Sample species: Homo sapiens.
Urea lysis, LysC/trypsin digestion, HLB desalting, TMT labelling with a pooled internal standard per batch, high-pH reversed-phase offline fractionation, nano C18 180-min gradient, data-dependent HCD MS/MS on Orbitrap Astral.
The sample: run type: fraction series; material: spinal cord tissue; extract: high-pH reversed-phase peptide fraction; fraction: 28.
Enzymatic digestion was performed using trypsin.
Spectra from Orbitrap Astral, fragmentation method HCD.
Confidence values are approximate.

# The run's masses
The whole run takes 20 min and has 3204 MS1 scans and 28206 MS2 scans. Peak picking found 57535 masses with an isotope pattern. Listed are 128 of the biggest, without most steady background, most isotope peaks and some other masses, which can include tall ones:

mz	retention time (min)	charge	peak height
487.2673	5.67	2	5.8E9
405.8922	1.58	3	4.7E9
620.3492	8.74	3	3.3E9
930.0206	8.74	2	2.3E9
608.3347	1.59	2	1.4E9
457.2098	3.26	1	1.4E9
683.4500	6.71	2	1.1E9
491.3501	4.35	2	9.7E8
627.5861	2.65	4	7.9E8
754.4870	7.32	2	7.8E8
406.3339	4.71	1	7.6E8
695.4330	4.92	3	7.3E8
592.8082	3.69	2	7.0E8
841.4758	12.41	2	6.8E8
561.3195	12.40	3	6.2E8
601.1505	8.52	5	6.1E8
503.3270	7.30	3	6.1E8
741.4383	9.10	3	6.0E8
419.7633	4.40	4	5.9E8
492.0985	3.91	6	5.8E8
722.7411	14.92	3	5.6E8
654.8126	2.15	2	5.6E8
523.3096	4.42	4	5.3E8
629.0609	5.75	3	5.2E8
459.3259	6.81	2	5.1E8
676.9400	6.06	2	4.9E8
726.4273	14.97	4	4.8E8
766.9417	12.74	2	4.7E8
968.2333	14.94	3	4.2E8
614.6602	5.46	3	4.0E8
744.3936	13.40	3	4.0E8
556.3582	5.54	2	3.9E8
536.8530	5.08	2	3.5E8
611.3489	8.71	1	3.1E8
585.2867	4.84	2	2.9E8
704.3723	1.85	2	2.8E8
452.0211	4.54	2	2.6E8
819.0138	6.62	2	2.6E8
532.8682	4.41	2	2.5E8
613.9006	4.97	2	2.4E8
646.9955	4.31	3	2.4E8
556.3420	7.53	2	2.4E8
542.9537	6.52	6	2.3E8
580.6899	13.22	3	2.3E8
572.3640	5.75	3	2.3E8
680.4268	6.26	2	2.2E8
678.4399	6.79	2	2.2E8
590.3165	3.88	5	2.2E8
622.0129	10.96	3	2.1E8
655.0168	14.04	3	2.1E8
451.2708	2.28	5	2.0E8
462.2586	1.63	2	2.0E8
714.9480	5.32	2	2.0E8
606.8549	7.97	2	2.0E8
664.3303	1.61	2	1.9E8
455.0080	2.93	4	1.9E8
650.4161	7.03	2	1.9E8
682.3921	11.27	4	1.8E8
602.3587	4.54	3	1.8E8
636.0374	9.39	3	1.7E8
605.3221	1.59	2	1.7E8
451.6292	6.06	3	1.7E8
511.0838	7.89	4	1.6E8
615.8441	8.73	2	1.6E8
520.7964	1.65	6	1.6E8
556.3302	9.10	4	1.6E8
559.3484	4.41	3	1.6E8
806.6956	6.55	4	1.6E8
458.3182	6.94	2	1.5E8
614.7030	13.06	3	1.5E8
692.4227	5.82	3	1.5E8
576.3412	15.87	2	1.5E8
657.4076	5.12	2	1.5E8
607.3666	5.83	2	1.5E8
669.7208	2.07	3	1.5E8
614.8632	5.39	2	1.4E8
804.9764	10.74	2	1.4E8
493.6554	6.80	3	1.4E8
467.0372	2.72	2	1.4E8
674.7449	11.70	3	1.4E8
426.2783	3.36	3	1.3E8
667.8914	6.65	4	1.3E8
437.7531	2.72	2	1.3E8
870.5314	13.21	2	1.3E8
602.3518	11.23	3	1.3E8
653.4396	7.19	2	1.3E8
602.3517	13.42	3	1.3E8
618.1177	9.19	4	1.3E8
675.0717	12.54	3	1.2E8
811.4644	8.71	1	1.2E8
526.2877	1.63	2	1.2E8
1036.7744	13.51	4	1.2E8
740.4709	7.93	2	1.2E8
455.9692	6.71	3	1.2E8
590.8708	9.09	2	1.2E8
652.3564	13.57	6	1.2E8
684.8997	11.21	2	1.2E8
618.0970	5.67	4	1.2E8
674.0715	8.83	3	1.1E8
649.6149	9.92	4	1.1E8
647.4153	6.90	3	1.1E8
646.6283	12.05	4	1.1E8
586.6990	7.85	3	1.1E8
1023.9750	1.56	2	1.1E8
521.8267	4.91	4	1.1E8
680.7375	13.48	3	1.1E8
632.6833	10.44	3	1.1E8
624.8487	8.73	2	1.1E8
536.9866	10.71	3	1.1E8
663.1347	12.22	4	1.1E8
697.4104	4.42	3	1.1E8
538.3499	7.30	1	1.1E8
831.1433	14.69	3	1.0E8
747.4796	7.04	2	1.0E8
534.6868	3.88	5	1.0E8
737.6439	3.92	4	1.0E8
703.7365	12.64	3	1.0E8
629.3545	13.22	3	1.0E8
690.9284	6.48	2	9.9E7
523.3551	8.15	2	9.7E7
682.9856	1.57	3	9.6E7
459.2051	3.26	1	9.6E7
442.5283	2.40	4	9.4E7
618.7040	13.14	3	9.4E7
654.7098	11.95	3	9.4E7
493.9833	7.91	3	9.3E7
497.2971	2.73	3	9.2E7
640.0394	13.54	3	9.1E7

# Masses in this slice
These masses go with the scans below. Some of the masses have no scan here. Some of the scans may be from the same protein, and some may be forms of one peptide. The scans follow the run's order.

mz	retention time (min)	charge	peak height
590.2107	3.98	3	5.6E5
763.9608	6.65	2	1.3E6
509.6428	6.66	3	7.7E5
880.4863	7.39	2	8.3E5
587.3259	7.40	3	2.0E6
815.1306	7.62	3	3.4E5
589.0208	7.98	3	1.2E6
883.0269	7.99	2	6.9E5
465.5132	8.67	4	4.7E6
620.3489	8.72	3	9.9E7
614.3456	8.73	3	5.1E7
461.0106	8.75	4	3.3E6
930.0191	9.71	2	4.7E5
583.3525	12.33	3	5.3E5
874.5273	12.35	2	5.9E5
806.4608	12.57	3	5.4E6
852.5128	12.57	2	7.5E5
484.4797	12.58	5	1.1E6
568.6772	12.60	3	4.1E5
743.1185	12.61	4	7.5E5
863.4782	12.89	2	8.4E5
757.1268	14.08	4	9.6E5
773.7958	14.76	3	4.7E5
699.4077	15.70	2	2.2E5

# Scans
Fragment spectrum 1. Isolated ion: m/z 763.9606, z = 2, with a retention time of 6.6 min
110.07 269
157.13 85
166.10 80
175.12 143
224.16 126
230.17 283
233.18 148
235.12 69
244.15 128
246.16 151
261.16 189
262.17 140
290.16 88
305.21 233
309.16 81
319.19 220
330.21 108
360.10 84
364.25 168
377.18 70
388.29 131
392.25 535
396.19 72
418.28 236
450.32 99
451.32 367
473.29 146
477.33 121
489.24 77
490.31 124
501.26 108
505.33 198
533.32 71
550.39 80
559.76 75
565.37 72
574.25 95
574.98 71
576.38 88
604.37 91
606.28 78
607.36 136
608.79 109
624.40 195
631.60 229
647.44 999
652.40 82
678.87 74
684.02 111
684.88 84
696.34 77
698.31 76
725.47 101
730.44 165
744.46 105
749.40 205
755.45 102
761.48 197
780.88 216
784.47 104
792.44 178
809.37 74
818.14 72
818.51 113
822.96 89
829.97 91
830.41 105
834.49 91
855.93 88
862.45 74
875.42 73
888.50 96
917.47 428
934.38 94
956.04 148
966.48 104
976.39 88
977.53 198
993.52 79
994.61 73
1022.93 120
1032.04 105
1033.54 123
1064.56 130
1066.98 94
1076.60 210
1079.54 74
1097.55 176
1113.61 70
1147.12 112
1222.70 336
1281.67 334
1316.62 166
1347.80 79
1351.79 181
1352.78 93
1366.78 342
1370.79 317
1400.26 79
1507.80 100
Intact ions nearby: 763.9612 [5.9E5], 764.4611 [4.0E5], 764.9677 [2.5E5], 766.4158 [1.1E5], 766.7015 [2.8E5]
Marked peaks:
y(1)	451.32
y(2)	550.39
y(3)	647.44
y(4)	761.48
b(1)	392.25
b(2)	505.33
b(3)	652.40
b(6)	977.53
b(7)	1076.60
y(4)-NH3	744.46
b(4)-NH3	749.40
a(1)	364.25
a(2)	477.33
a(3)	624.40
precursor-NH3 2+	755.45
int LFNN	489.24
whole tag	305.21
Leading candidate: (tmtpro)-SLFNNPVK(tmtpro)
Certainty: near certain, 99%

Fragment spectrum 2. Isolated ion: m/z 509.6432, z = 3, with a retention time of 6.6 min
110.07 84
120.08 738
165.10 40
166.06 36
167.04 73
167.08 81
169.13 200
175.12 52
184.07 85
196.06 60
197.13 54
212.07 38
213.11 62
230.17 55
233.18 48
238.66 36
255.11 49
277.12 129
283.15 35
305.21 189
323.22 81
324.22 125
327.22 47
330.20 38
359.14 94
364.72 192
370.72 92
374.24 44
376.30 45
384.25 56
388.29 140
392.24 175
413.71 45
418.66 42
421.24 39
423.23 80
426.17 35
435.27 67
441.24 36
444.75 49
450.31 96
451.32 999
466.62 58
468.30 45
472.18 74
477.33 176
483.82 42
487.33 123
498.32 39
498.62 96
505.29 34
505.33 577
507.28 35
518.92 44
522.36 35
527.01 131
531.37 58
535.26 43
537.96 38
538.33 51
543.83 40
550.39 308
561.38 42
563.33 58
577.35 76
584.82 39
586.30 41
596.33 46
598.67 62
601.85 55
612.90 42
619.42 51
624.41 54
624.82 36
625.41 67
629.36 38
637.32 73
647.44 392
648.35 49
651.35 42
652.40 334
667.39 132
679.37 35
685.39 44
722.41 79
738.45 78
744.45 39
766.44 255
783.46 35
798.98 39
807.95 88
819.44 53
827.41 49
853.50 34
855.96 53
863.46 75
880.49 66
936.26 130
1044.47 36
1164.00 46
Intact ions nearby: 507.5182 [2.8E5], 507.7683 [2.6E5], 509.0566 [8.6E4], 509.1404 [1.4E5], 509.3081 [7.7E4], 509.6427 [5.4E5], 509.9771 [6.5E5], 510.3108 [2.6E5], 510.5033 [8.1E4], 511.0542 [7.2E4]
Same neutral mass as scan 1, at another charge and at about the same time. Shared peaks include scan 1's b(1), b(2), b(3), y(1), y(2) and y(3).
Marked peaks:
y(1)	451.32
y(2)	550.39
y(3)	647.44
y(3) 2+	324.22
b(1)	392.24
b(2)	505.33
b(3)	652.40
b(4)	766.44
b(5)	880.49
y(4)-NH3	744.45
b(5)-NH3	863.46
a(2)	477.33
a(3)	624.41
int PV-CO	169.13
int PV	197.13
imm(F)	120.08
whole tag	305.21
Leading candidate: (tmtpro)-SLFNNPVK(tmtpro)
Certainty: near certain, 99%

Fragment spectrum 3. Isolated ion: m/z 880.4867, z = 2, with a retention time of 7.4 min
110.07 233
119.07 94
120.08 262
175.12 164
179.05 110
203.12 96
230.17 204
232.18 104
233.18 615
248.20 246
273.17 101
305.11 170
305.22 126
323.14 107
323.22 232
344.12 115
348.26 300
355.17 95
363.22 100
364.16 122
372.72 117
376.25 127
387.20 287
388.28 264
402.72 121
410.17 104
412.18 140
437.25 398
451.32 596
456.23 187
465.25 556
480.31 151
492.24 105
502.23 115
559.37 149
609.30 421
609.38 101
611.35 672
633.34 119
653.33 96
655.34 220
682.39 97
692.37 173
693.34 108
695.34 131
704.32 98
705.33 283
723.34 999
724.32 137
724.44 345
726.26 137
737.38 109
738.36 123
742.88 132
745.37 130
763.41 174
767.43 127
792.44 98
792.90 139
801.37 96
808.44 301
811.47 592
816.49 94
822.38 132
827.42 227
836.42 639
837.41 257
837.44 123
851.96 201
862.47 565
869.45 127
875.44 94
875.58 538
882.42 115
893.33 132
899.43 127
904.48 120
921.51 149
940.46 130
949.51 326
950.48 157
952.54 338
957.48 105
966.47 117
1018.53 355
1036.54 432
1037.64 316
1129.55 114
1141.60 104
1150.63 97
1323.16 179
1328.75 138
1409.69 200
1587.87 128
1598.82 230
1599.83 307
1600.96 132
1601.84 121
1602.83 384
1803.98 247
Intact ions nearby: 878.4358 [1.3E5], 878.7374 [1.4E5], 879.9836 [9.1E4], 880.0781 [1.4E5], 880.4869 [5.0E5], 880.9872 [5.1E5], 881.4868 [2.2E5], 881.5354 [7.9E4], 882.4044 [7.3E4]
Marked peaks:
y(1)	451.32
y(2)	611.35
y(3)	724.44
y(4)	811.47
y(6)	1037.64
b(1)	465.25
b(3)	609.30
b(4)	723.34
b(5)	836.42
b(6)	949.51
b(7)	1036.54
b(4)-H2O	705.33
b(7)-H2O	1018.53
a(1)	437.25
a(4)	695.34
a(6)	921.51
Leading candidate: (tmtpro)-C(cam)GSNLLSIC(cam)K(tmtpro)
Certainty: near certain, 99%

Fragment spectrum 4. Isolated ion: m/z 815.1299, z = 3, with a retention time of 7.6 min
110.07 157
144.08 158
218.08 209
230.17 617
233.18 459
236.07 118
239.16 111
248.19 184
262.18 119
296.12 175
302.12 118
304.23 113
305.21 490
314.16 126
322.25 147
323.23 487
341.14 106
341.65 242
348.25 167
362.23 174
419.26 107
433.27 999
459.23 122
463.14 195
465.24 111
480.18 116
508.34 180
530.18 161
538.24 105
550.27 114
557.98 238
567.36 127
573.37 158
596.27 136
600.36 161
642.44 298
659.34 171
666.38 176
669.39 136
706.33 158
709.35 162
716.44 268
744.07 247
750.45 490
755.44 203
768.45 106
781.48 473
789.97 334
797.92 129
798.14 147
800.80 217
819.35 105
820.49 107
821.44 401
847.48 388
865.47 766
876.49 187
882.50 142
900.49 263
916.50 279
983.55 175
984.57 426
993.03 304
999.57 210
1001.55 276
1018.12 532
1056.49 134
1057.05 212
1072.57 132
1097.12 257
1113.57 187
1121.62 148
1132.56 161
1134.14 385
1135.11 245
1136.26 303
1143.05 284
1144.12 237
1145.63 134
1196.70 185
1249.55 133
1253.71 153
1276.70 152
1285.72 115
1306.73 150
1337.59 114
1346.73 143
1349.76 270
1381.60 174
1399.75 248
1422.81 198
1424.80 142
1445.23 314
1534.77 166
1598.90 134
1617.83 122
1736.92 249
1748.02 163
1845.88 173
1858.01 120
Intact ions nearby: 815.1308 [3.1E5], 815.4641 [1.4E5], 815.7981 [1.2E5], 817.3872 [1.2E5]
Marked peaks:
y(2)	508.34
y(5)	882.50
y(6)	983.55
y(8) 2+	789.97
y(9) 2+	847.48
b(1)	433.27
b(4)	750.45
b(5)	865.47
whole tag	305.21
Leading candidate: (tmtpro)-QIFGDYK(tmtpro)TTIC(cam)GK(tmtpro)
Certainty: very likely, 95%

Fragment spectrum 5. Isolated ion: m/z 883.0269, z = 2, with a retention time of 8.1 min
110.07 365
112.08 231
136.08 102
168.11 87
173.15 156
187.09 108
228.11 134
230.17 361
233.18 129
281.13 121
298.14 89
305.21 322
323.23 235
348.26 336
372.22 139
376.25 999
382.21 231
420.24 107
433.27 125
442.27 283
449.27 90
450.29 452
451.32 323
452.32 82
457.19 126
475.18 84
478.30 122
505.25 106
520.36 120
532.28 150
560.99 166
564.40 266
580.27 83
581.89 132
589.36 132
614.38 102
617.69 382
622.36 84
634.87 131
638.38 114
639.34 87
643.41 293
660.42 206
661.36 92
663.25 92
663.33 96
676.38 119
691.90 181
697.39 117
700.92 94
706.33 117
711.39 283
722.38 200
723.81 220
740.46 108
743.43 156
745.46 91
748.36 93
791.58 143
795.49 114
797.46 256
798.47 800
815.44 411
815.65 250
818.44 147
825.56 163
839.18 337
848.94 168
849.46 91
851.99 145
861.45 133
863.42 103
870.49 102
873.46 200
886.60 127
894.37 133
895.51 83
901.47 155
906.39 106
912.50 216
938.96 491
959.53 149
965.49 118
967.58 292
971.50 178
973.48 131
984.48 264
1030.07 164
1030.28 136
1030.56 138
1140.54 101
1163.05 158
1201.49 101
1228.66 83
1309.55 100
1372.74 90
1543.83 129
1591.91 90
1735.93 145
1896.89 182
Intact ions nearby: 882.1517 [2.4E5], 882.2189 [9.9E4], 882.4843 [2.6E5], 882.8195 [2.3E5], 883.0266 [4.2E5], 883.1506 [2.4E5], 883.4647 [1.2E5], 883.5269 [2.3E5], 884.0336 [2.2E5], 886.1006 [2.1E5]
Marked peaks:
y(1)	451.32
y(2)	614.38
y(4)	798.47
y(5)	912.50
b(1)	376.25
b(4)	643.41
b(5)	740.46
b(7)	967.58
a(1)	348.26
imm(Y)	136.08
whole tag	305.21
Leading candidate: (tmtpro)-APLGPLNPSYK(tmtpro)
Certainty: near certain, 99%

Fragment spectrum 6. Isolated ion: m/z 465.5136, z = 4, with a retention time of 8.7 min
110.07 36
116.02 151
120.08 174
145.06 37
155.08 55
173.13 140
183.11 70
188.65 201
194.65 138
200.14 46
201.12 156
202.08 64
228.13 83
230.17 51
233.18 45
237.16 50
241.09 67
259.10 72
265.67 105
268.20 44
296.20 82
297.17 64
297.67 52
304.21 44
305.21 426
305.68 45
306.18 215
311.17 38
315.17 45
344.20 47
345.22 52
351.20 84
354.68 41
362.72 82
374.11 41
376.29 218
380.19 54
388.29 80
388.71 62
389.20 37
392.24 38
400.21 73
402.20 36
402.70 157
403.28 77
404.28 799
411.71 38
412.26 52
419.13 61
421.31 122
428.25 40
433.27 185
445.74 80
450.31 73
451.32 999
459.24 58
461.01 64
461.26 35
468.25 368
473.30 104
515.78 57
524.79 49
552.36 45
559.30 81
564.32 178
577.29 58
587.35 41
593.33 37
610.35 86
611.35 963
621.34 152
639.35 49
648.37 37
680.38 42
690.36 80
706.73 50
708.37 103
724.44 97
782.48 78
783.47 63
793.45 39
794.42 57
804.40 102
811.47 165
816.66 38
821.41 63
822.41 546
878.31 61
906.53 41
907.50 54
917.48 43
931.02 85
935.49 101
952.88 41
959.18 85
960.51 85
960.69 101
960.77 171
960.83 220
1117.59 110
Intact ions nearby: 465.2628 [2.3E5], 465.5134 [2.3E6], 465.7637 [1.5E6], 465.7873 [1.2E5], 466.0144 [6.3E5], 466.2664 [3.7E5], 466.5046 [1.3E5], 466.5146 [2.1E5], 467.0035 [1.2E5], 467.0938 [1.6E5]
Compared with scan 3, this peptide measures about 99.07 Da heavier. Shared peaks include that scan's y(1), y(2), y(3) and y(4). Shifted by that mass: that scan's b(1) to 564.32 (b(2) here), b(3) to 708.37 (b(4) here), b(4) to 822.41 (b(5) here), b(5) to 935.49 (b(6) here).
Marked peaks:
y(1)	451.32
y(2)	611.35
y(2) 2+	306.18
y(3)	724.44
y(3) 2+	362.72
y(4)	811.47
y(9) 2+	648.37
b(1)	404.28
b(2)	564.32
b(3)	621.34
b(4)	708.37
b(5)	822.41
b(6)	935.49
y(2)-NH3 2+	297.67
y(4)-H2O	793.45
y(5)-H2O	906.53
b(4)-H2O	690.36
b(5)-H2O	804.40
b(6)-H2O	917.48
b(8)-H2O	1117.59
a(1)	376.29
a(6)	907.50
precursor-H2O 4+	461.01
int GS	145.06
int LS-CO	173.13
int LS-H2O	183.11
int LS	201.12
int SN	202.08
int NL	228.13
int GSN-H2O	241.09
int GSN	259.10
int SNL	315.17
int C(cam)GSN	419.13
whole tag	305.21
precursor-H2O 4+ isotope	461.26
Leading candidate: (tmtpro)-VC(cam)GSNLLSIC(cam)K(tmtpro)
Certainty: near certain, 99%

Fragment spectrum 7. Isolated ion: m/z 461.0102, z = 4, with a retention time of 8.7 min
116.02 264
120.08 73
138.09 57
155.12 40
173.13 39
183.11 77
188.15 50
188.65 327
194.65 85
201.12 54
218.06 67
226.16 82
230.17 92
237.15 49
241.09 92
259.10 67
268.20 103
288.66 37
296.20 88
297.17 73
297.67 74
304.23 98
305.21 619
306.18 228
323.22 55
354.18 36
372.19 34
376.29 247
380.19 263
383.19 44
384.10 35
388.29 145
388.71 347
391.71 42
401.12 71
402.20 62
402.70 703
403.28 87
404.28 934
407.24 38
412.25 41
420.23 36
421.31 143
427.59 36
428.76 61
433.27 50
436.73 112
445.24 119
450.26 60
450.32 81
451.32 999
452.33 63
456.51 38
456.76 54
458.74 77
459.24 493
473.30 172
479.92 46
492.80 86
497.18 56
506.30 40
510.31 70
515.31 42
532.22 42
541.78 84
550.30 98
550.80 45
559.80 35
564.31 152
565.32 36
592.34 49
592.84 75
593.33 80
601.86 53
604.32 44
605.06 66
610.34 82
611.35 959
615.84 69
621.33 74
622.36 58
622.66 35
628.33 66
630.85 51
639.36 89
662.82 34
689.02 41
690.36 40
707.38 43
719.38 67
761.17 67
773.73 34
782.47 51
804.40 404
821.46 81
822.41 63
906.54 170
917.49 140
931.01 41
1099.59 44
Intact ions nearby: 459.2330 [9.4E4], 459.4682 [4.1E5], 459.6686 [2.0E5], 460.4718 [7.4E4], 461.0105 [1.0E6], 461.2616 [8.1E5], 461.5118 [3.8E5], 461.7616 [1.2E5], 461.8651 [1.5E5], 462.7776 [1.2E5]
Relative to scan 6, the neutral mass is about 18.01 Da lighter. The peaks in common include scan 6's b(1), b(2), b(3), y(1), y(2) and y(2) 2+. Shifted by that mass, divided by the ion's charge: that scan's b(4) to 690.36, b(5) to 804.40, b(6) to 917.49, y(9) 2+ to 639.36.
Marked peaks:
y(1)	451.32
y(1) 2+	226.16
y(2)	611.35
y(2) 2+	306.18
y(9) 2+	639.36
y(10) 2+	719.38
b(1)	404.28
b(2)	564.31
b(3)	621.33
b(4)	690.36
b(5)	804.40
b(6)	917.49
y(2)-NH3 2+	297.67
y(5)-H2O	906.54
y(6)-H2O 2+	510.31
y(9)-NH3 2+	630.85
b(8)-H2O	1099.59
a(1)	376.29
a(3)	593.33
precursor-H2O 4+	456.51
precursor-NH3 4+	456.76
int LS-CO	173.13
int LS-H2O	183.11
int LS	201.12
int C(cam)G	218.06
int GS(-h2o)N	241.09
int GS(-h2o)NL	354.18
int C(cam)GS(-h2o)N	401.12
whole tag	305.21
Leading candidate: (tmtpro)-VC(cam)GS(-h2o)NLLSIC(cam)K(tmtpro)
Certainty: very likely, 85%

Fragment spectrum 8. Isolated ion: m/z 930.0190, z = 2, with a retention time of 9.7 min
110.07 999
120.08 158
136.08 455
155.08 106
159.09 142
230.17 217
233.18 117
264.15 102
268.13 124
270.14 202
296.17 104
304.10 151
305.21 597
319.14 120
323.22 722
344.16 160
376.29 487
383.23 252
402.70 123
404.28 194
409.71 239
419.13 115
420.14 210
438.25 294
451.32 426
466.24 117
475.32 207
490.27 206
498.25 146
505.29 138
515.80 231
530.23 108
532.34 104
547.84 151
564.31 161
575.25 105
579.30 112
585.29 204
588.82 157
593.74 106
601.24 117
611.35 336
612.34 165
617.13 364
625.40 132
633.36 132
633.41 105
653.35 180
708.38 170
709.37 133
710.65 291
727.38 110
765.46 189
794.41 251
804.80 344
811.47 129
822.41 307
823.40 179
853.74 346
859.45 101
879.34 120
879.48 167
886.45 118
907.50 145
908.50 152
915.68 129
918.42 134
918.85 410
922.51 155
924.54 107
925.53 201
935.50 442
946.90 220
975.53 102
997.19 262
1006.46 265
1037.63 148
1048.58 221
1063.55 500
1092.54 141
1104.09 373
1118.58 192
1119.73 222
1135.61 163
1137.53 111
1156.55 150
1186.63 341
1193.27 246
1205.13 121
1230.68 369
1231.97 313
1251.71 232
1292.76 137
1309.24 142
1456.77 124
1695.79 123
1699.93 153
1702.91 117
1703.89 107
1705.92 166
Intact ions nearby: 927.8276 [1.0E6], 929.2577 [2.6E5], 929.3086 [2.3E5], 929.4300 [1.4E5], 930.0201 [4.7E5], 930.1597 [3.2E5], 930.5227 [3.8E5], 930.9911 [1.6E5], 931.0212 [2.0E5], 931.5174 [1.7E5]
Same neutral mass as scan 6, at another charge. Shared peaks include that scan's b(1), b(2), b(4), b(5), b(6), y(1), y(2) and y(4).
Marked peaks:
y(1)	451.32
y(2)	611.35
y(4)	811.47
y(5)	924.54
y(6)	1037.63
b(1)	404.28
b(2)	564.31
b(4)	708.38
b(5)	822.41
b(6)	935.50
b(7)	1048.58
b(8)	1135.61
b(8)-NH3	1118.58
b(9)-H2O	1230.68
a(1)	376.29
a(6)	907.50
whole tag	305.21
a(6) isotope	908.50
Leading candidate: (tmtpro)-VC(cam)GSNLLSIC(cam)K(tmtpro)
Certainty: near certain, 99%

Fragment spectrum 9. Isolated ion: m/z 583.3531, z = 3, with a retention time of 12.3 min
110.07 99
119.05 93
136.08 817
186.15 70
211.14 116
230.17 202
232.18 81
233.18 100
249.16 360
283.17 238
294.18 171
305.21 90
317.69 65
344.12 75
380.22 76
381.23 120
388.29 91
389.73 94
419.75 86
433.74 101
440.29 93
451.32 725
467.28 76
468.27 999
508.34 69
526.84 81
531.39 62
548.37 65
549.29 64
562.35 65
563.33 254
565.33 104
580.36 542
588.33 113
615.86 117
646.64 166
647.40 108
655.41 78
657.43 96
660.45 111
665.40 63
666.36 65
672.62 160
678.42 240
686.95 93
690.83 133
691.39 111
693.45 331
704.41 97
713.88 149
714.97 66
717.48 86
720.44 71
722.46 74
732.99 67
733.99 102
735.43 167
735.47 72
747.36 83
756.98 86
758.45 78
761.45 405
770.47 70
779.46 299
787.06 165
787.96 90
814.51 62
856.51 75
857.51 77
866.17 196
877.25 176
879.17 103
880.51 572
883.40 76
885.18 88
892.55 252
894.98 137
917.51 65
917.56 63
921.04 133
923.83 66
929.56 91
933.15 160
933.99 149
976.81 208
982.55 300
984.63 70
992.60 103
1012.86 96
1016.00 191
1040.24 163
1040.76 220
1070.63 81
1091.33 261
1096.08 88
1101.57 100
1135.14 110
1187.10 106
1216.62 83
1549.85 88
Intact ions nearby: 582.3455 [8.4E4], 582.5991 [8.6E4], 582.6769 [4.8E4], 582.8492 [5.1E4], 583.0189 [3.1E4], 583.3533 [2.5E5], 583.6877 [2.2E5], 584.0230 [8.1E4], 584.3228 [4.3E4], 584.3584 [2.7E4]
Marked peaks:
y(1)	451.32
y(2)	580.36
y(3)	693.45
y(4)	856.51
y(6)	1070.63
b(1)	468.27
b(2)	565.33
b(3)	678.42
b(4)	779.46
b(5)	892.55
y(2)-H2O	562.35
y(2)-NH3	563.33
y(4)-H2O 2+	419.75
b(4)-H2O	761.45
a(1)	440.29
imm(Y)	136.08
whole tag	305.21
Leading candidate: (tmtpro)-YPITLYLEK(tmtpro)
Certainty: near certain, 99%

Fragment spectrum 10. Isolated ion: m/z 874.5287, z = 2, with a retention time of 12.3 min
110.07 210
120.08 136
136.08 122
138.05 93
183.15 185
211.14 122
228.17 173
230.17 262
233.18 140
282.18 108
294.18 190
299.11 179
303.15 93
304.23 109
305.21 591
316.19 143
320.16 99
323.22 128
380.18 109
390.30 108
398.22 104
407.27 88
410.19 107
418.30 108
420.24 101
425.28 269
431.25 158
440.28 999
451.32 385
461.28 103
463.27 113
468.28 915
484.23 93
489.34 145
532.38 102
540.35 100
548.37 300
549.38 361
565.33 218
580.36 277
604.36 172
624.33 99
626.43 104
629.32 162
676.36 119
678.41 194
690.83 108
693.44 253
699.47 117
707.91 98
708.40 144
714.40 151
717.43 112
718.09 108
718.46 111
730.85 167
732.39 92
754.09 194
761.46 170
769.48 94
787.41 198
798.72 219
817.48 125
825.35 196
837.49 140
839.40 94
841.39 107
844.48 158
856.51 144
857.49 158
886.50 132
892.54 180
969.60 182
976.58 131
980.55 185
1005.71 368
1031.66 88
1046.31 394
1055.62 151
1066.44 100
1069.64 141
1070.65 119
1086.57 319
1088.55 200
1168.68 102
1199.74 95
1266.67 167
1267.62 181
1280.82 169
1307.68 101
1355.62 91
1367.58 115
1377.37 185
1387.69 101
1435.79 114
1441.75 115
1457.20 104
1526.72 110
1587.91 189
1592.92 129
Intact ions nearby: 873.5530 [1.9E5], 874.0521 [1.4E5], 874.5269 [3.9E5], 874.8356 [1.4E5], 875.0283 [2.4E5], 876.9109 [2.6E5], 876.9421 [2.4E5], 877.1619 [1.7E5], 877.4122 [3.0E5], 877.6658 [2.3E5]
Same neutral mass as scan 9, in a different charge state and at about the same time. The peaks in common include that scan's b(2), b(3), b(5), y(1), y(2), y(3), y(4) and y(6).
Marked peaks:
y(1)	451.32
y(2)	580.36
y(3)	693.44
y(4)	856.51
y(5)	969.60
y(6)	1070.65
b(1)	468.28
b(2)	565.33
b(3)	678.41
b(5)	892.54
b(6)	1055.62
b(7)	1168.68
y(4)-NH3 2+	420.24
b(4)-H2O	761.46
a(1)	440.28
int PITL	425.28
imm(Y)	136.08
whole tag	305.21
Leading candidate: (tmtpro)-YPITLYLEK(tmtpro)
Certainty: near certain, 99%

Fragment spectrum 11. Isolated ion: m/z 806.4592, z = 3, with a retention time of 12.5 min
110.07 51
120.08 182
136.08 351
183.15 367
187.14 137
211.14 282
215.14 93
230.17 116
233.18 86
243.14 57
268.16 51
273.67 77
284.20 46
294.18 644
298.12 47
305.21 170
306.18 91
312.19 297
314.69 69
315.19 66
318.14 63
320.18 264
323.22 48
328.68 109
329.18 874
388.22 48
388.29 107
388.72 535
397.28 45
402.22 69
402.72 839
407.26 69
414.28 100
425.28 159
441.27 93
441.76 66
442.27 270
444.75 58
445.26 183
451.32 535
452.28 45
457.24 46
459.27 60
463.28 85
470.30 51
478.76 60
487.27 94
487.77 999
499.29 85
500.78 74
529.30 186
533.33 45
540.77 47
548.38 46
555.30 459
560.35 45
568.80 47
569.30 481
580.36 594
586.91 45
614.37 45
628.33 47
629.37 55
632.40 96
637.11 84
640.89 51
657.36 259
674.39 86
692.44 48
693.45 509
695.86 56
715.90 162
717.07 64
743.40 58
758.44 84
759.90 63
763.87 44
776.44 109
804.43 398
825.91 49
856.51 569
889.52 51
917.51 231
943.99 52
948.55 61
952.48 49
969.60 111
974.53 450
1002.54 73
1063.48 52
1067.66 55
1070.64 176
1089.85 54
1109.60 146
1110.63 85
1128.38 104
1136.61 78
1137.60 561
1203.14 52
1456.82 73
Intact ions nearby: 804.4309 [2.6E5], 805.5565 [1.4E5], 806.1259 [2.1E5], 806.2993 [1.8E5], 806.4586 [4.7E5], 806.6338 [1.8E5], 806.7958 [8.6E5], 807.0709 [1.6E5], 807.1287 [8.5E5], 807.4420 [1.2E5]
Marked peaks:
y(1)	451.32
y(2)	580.36
y(3)	693.45
y(4)	856.51
y(5)	969.60
y(6)	1070.64
y(8) 2+	640.89
b(1)	442.27
b(2)	529.30
b(3)	657.36
b(3) 2+	329.18
b(4)	804.43
b(4) 2+	402.72
b(5)	917.51
b(6)	974.53
b(6) 2+	487.77
b(7)	1137.60
b(7) 2+	569.30
b(3)-H2O 2+	320.18
b(6)-H2O 2+	478.76
b(10)-H2O 2+	715.90
a(1)	414.28
a(3)	629.37
a(4)	776.44
a(5)	889.52
a(7)	1109.60
int PI-CO	183.15
int IT-CO	187.14
int PI	211.14
int IT	215.14
int LE	243.14
int PIT-H2O	294.18
int PIT	312.19
int GYP	318.14
int PITL	425.28
imm(H)	110.07
imm(F)	120.08
imm(Y)	136.08
whole tag	305.21
Leading candidate: (tmtpro)-HSQFIGYPITLYLEK(tmtpro)
Certainty: toss-up, 50%
Not ruled out: (tmtpro)-HSQFLGYPITLYLEK(tmtpro), toss-up, 50%
These differ only by I and L, which have the same mass.

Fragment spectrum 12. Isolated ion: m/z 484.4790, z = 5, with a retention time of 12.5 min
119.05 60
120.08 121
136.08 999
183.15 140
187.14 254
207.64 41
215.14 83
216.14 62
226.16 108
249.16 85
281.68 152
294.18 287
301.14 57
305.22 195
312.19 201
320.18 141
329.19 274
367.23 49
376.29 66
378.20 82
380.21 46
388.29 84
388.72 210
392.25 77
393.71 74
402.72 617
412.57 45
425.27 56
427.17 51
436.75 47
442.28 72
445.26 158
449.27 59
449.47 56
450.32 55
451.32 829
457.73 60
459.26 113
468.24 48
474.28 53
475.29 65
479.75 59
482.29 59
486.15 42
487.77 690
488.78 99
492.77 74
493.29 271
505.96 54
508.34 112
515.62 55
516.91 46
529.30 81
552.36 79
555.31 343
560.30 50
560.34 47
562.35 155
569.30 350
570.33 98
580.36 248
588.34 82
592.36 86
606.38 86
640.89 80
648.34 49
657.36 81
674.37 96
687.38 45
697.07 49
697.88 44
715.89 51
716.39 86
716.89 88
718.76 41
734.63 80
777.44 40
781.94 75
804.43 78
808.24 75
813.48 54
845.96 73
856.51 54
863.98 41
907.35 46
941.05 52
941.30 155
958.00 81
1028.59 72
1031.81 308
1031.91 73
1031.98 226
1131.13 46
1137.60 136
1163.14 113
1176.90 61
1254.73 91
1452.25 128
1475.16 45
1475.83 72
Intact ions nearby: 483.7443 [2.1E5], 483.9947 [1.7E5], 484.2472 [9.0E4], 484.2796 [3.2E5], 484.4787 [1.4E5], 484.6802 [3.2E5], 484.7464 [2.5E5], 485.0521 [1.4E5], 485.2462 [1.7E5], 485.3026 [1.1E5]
Marked peaks:
y(1)	451.32
y(1) 2+	226.16
y(2)	580.36
y(4)	856.51
y(7) 2+	592.36
y(8) 2+	640.89
b(1)	442.28
b(2)	529.30
b(3)	657.36
b(3) 2+	329.19
b(4)	804.43
b(4) 2+	402.72
b(5) 2+	459.26
b(6) 2+	487.77
b(7)	1137.60
b(7) 2+	569.30
b(9) 2+	674.37
y(2)-H2O	562.35
y(2)-H2O 2+	281.68
b(3)-H2O 2+	320.18
b(4)-H2O 2+	393.71
b(7)-H2O 2+	560.30
b(10)-H2O 2+	715.89
b(10)-NH3 2+	716.39
int IT-CO	187.14
int IT	215.14
int PIT-H2O	294.18
int PIT	312.19
int TLY	378.20
int PITL	425.27
imm(F)	120.08
imm(Y)	136.08
whole tag	305.22
b(10)-NH3 2+ isotope	716.89
Leading candidate: (tmtpro)-HSQFIGYPITLYLEK(tmtpro) as its M+1 isotope
Certainty: very likely, 85%
Not ruled out: (tmtpro)-HSQFLGYPITLYLEK(tmtpro) as its M+1 isotope, long shot, 15%
These differ only by I and L, which have the same mass.

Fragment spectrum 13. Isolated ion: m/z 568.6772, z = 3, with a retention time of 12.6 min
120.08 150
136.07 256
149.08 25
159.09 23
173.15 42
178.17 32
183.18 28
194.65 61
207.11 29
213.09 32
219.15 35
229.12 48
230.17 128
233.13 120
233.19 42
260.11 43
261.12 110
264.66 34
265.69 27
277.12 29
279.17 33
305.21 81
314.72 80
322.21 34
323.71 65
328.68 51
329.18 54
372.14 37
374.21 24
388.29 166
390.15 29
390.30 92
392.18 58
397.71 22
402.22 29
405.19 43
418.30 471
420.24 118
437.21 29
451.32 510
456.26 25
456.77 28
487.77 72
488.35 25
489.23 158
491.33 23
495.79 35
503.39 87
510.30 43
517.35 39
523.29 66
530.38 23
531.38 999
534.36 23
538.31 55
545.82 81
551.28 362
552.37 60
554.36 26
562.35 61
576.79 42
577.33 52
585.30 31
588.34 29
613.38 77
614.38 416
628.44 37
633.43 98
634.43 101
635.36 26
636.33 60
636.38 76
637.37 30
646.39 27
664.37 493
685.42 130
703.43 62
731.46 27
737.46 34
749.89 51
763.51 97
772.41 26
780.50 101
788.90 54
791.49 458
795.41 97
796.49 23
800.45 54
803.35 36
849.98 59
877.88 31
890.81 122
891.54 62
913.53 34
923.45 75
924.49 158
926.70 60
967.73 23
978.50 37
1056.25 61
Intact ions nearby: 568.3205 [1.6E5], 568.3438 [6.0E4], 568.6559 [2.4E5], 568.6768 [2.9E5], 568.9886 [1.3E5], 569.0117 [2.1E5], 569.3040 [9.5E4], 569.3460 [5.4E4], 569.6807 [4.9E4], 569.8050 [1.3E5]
Marked peaks:
y(1)	451.32
y(2)	614.38
y(3)	685.42
y(4)	800.45
y(5)	913.53
b(1)	418.30
b(2)	531.38
b(3)	628.44
b(4)	791.49
y(8)-NH3 2+	635.36
a(1)	390.30
a(2)	503.39
a(4)	763.51
int IPY	374.21
int YLD	392.18
int PYLD	489.23
imm(Y)	136.07
whole tag	305.21
Leading candidate: (tmtpro)-IIPYLDAYK(tmtpro)
Certainty: near certain, 99%

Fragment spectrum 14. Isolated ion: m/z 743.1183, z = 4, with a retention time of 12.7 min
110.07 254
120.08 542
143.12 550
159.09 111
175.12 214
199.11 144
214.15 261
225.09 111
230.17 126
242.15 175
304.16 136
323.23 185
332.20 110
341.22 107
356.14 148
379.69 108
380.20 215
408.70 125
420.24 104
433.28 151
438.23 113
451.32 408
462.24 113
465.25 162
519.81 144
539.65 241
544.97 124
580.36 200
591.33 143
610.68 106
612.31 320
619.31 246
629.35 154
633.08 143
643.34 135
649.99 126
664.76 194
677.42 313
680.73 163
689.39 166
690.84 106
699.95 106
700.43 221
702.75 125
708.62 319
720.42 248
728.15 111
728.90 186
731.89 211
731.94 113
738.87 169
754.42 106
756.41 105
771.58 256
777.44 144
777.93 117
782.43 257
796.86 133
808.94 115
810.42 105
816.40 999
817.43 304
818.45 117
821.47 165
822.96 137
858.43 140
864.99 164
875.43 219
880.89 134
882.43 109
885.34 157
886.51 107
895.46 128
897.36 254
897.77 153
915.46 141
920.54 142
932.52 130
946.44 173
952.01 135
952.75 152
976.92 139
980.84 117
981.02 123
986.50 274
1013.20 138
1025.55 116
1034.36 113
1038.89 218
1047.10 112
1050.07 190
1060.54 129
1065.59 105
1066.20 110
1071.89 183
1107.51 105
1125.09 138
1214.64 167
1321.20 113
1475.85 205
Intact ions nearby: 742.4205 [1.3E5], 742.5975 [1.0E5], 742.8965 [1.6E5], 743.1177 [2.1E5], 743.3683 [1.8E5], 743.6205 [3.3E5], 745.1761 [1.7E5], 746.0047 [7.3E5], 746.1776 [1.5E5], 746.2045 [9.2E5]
Marked peaks:
y(1)	451.32
y(2)	580.36
y(5) 2+	420.24
b(1)	465.25
b(2)	612.31
b(4)	816.40
b(5)	915.46
b(6)	986.50
y(3)-H2O 2+	332.20
y(4)-H2O	720.42
y(5)-H2O	821.47
b(17)-H2O 2+	1107.51
precursor-NH3 4+	738.87
int GVAL	341.22
imm(H)	110.07
imm(F)	120.08
Leading candidate: (tmtpro)-C(cam)FFGVALFC(cam)GC(cam)GHEALTGTEK(tmtpro)
Certainty: very likely, 90%

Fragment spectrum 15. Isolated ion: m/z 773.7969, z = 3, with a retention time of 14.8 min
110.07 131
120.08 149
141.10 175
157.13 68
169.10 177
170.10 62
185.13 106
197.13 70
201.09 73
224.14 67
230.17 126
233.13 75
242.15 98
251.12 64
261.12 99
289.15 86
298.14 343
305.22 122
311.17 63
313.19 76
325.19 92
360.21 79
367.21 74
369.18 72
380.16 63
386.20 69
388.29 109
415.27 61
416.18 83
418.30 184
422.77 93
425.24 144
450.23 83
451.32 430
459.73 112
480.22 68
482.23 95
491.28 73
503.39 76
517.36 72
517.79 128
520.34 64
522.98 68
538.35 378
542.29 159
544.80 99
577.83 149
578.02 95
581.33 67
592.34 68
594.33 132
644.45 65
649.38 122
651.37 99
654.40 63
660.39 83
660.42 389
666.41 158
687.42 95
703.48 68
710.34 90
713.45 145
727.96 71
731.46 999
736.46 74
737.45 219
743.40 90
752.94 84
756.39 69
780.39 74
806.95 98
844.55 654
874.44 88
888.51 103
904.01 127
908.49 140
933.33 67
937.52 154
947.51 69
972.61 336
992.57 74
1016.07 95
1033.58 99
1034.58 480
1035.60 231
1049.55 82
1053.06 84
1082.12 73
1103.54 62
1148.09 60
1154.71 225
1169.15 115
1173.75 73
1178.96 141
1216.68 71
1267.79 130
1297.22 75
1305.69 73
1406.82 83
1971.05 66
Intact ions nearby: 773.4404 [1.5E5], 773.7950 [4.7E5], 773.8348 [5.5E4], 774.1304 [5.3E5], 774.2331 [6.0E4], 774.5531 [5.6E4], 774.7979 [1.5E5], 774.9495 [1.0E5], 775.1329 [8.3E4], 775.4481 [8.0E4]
Marked peaks:
y(1)	451.32
y(2)	538.35
y(3)	666.41
y(4)	737.45
y(6)	937.52
y(7)	1034.58
y(7) 2+	517.79
b(1)	418.30
b(3)	660.42
b(4)	731.46
b(5)	844.55
b(6)	972.61
y(2)-H2O	520.34
y(3)-NH3	649.38
y(3)-NH3 2+	325.19
y(9)-H2O	1216.68
b(4)-H2O	713.45
b(8)-H2O	1154.71
b(9)-H2O	1267.79
a(2)	503.39
int PA-CO	141.10
int AL-CO	157.13
int PA	169.10
int AL	185.13
int LQ	242.15
int PAE	298.14
int PAEA	369.18
int EAQS	416.18
whole tag	305.22
Leading candidate: (tmtpro)-LLEALQLSLPAEAQSK(tmtpro)
Certainty: near certain, 99%

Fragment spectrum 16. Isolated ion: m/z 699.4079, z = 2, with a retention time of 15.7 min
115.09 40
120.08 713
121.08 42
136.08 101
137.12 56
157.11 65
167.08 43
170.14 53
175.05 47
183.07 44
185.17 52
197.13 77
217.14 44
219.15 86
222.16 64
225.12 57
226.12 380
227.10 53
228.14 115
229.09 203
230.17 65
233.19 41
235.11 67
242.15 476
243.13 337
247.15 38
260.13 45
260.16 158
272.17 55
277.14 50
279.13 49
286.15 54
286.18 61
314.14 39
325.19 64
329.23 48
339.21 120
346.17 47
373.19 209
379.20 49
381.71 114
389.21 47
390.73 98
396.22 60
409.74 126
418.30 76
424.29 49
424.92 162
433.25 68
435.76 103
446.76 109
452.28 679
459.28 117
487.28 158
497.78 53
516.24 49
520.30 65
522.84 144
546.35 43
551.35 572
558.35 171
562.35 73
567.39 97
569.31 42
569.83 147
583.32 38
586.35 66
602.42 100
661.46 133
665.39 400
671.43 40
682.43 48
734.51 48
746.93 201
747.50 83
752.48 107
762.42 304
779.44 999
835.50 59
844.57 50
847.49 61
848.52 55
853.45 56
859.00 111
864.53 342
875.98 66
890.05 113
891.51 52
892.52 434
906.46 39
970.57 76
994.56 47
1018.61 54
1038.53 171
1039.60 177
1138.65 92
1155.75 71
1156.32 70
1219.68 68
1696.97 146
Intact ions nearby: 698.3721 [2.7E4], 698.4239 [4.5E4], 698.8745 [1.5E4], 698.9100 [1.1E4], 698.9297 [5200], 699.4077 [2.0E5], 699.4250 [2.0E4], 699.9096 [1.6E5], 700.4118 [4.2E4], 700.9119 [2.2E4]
Marked peaks:
y(2)	260.16
b(1)	452.28
b(2)	551.35
b(3)	665.39
b(4)	779.44
b(5)	892.52
b(6)	1039.60
b(7)	1138.65
y(2)-H2O	242.15
y(2)-NH3	243.13
b(4)-NH3	762.42
a(1)	424.29
imm(F)	120.08
imm(F) isotope	121.08
Leading candidate: (tmtpro)-FVNNLFVQL
Certainty: near certain, 99%

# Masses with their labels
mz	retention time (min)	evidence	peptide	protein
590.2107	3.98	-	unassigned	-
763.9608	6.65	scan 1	(tmtpro)-SLFNNPVK(tmtpro)	ASPN
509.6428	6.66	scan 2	(tmtpro)-SLFNNPVK(tmtpro)	ASPN
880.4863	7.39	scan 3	(tmtpro)-C(cam)GSNLLSIC(cam)K(tmtpro)	PLP1
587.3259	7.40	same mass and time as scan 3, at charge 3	(tmtpro)-C(cam)GSNLLSIC(cam)K(tmtpro)	PLP1
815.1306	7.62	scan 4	(tmtpro)-QIFGDYK(tmtpro)TTIC(cam)GK(tmtpro)	PLP1
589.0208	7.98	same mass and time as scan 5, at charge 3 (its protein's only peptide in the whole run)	(tmtpro)-APLGPLNPSYK(tmtpro)	MAP7D2 (rests on one peptide)
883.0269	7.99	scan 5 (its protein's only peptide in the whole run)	(tmtpro)-APLGPLNPSYK(tmtpro)	MAP7D2 (rests on one peptide)
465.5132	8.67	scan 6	(tmtpro)-VC(cam)GSNLLSIC(cam)K(tmtpro)	PLP1
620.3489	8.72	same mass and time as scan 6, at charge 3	(tmtpro)-VC(cam)GSNLLSIC(cam)K(tmtpro)	PLP1
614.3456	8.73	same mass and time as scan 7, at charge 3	(tmtpro)-VC(cam)GS(-h2o)NLLSIC(cam)K(tmtpro)	PLP1
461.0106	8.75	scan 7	(tmtpro)-VC(cam)GS(-h2o)NLLSIC(cam)K(tmtpro)	PLP1
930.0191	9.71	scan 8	(tmtpro)-VC(cam)GSNLLSIC(cam)K(tmtpro)	PLP1
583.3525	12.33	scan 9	(tmtpro)-YPITLYLEK(tmtpro)	HSP90AB1 (or a close relative)
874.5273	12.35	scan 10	(tmtpro)-YPITLYLEK(tmtpro)	HSP90AB1 (or a close relative)
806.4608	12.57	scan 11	(tmtpro)-HSQFIGYPITLYLEK(tmtpro) (I or L uncertain)	HSP90AB1 (or a close relative)
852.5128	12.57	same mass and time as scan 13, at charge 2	(tmtpro)-IIPYLDAYK(tmtpro)	ARHGAP5
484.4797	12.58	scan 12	(tmtpro)-HSQFIGYPITLYLEK(tmtpro) as its M+1 isotope	HSP90AB1 (or a close relative)
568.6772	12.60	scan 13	(tmtpro)-IIPYLDAYK(tmtpro)	ARHGAP5
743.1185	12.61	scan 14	(tmtpro)-C(cam)FFGVALFC(cam)GC(cam)GHEALTGTEK(tmtpro)	PLP1
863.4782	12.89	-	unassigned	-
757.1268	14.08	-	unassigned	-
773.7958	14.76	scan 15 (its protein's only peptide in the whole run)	(tmtpro)-LLEALQLSLPAEAQSK(tmtpro)	ARHGAP6 (rests on one peptide)
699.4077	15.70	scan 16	(tmtpro)-FVNNLFVQL	ARHGAP5

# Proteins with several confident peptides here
- Scans 3, 4, 6, 7, 8 and 14: 4 peptides of Myelin proteolipid protein (PLP1, P60201). These scans cover residues 25-45, 99-111 and 219-229 of its 277 residues.
- Scans 9, 10, 11 and 12: 2 peptides of Heat shock protein HSP 90-beta (HSP90AB1, P08238). These scans cover residues 205-219 of its 724 residues. Each could also come from a close relative.
- Scans 13 and 16: 2 peptides of Rho GTPase-activating protein 5 (ARHGAP5, Q13017). These scans cover residues 179-187 and 255-263 of its 1502 residues.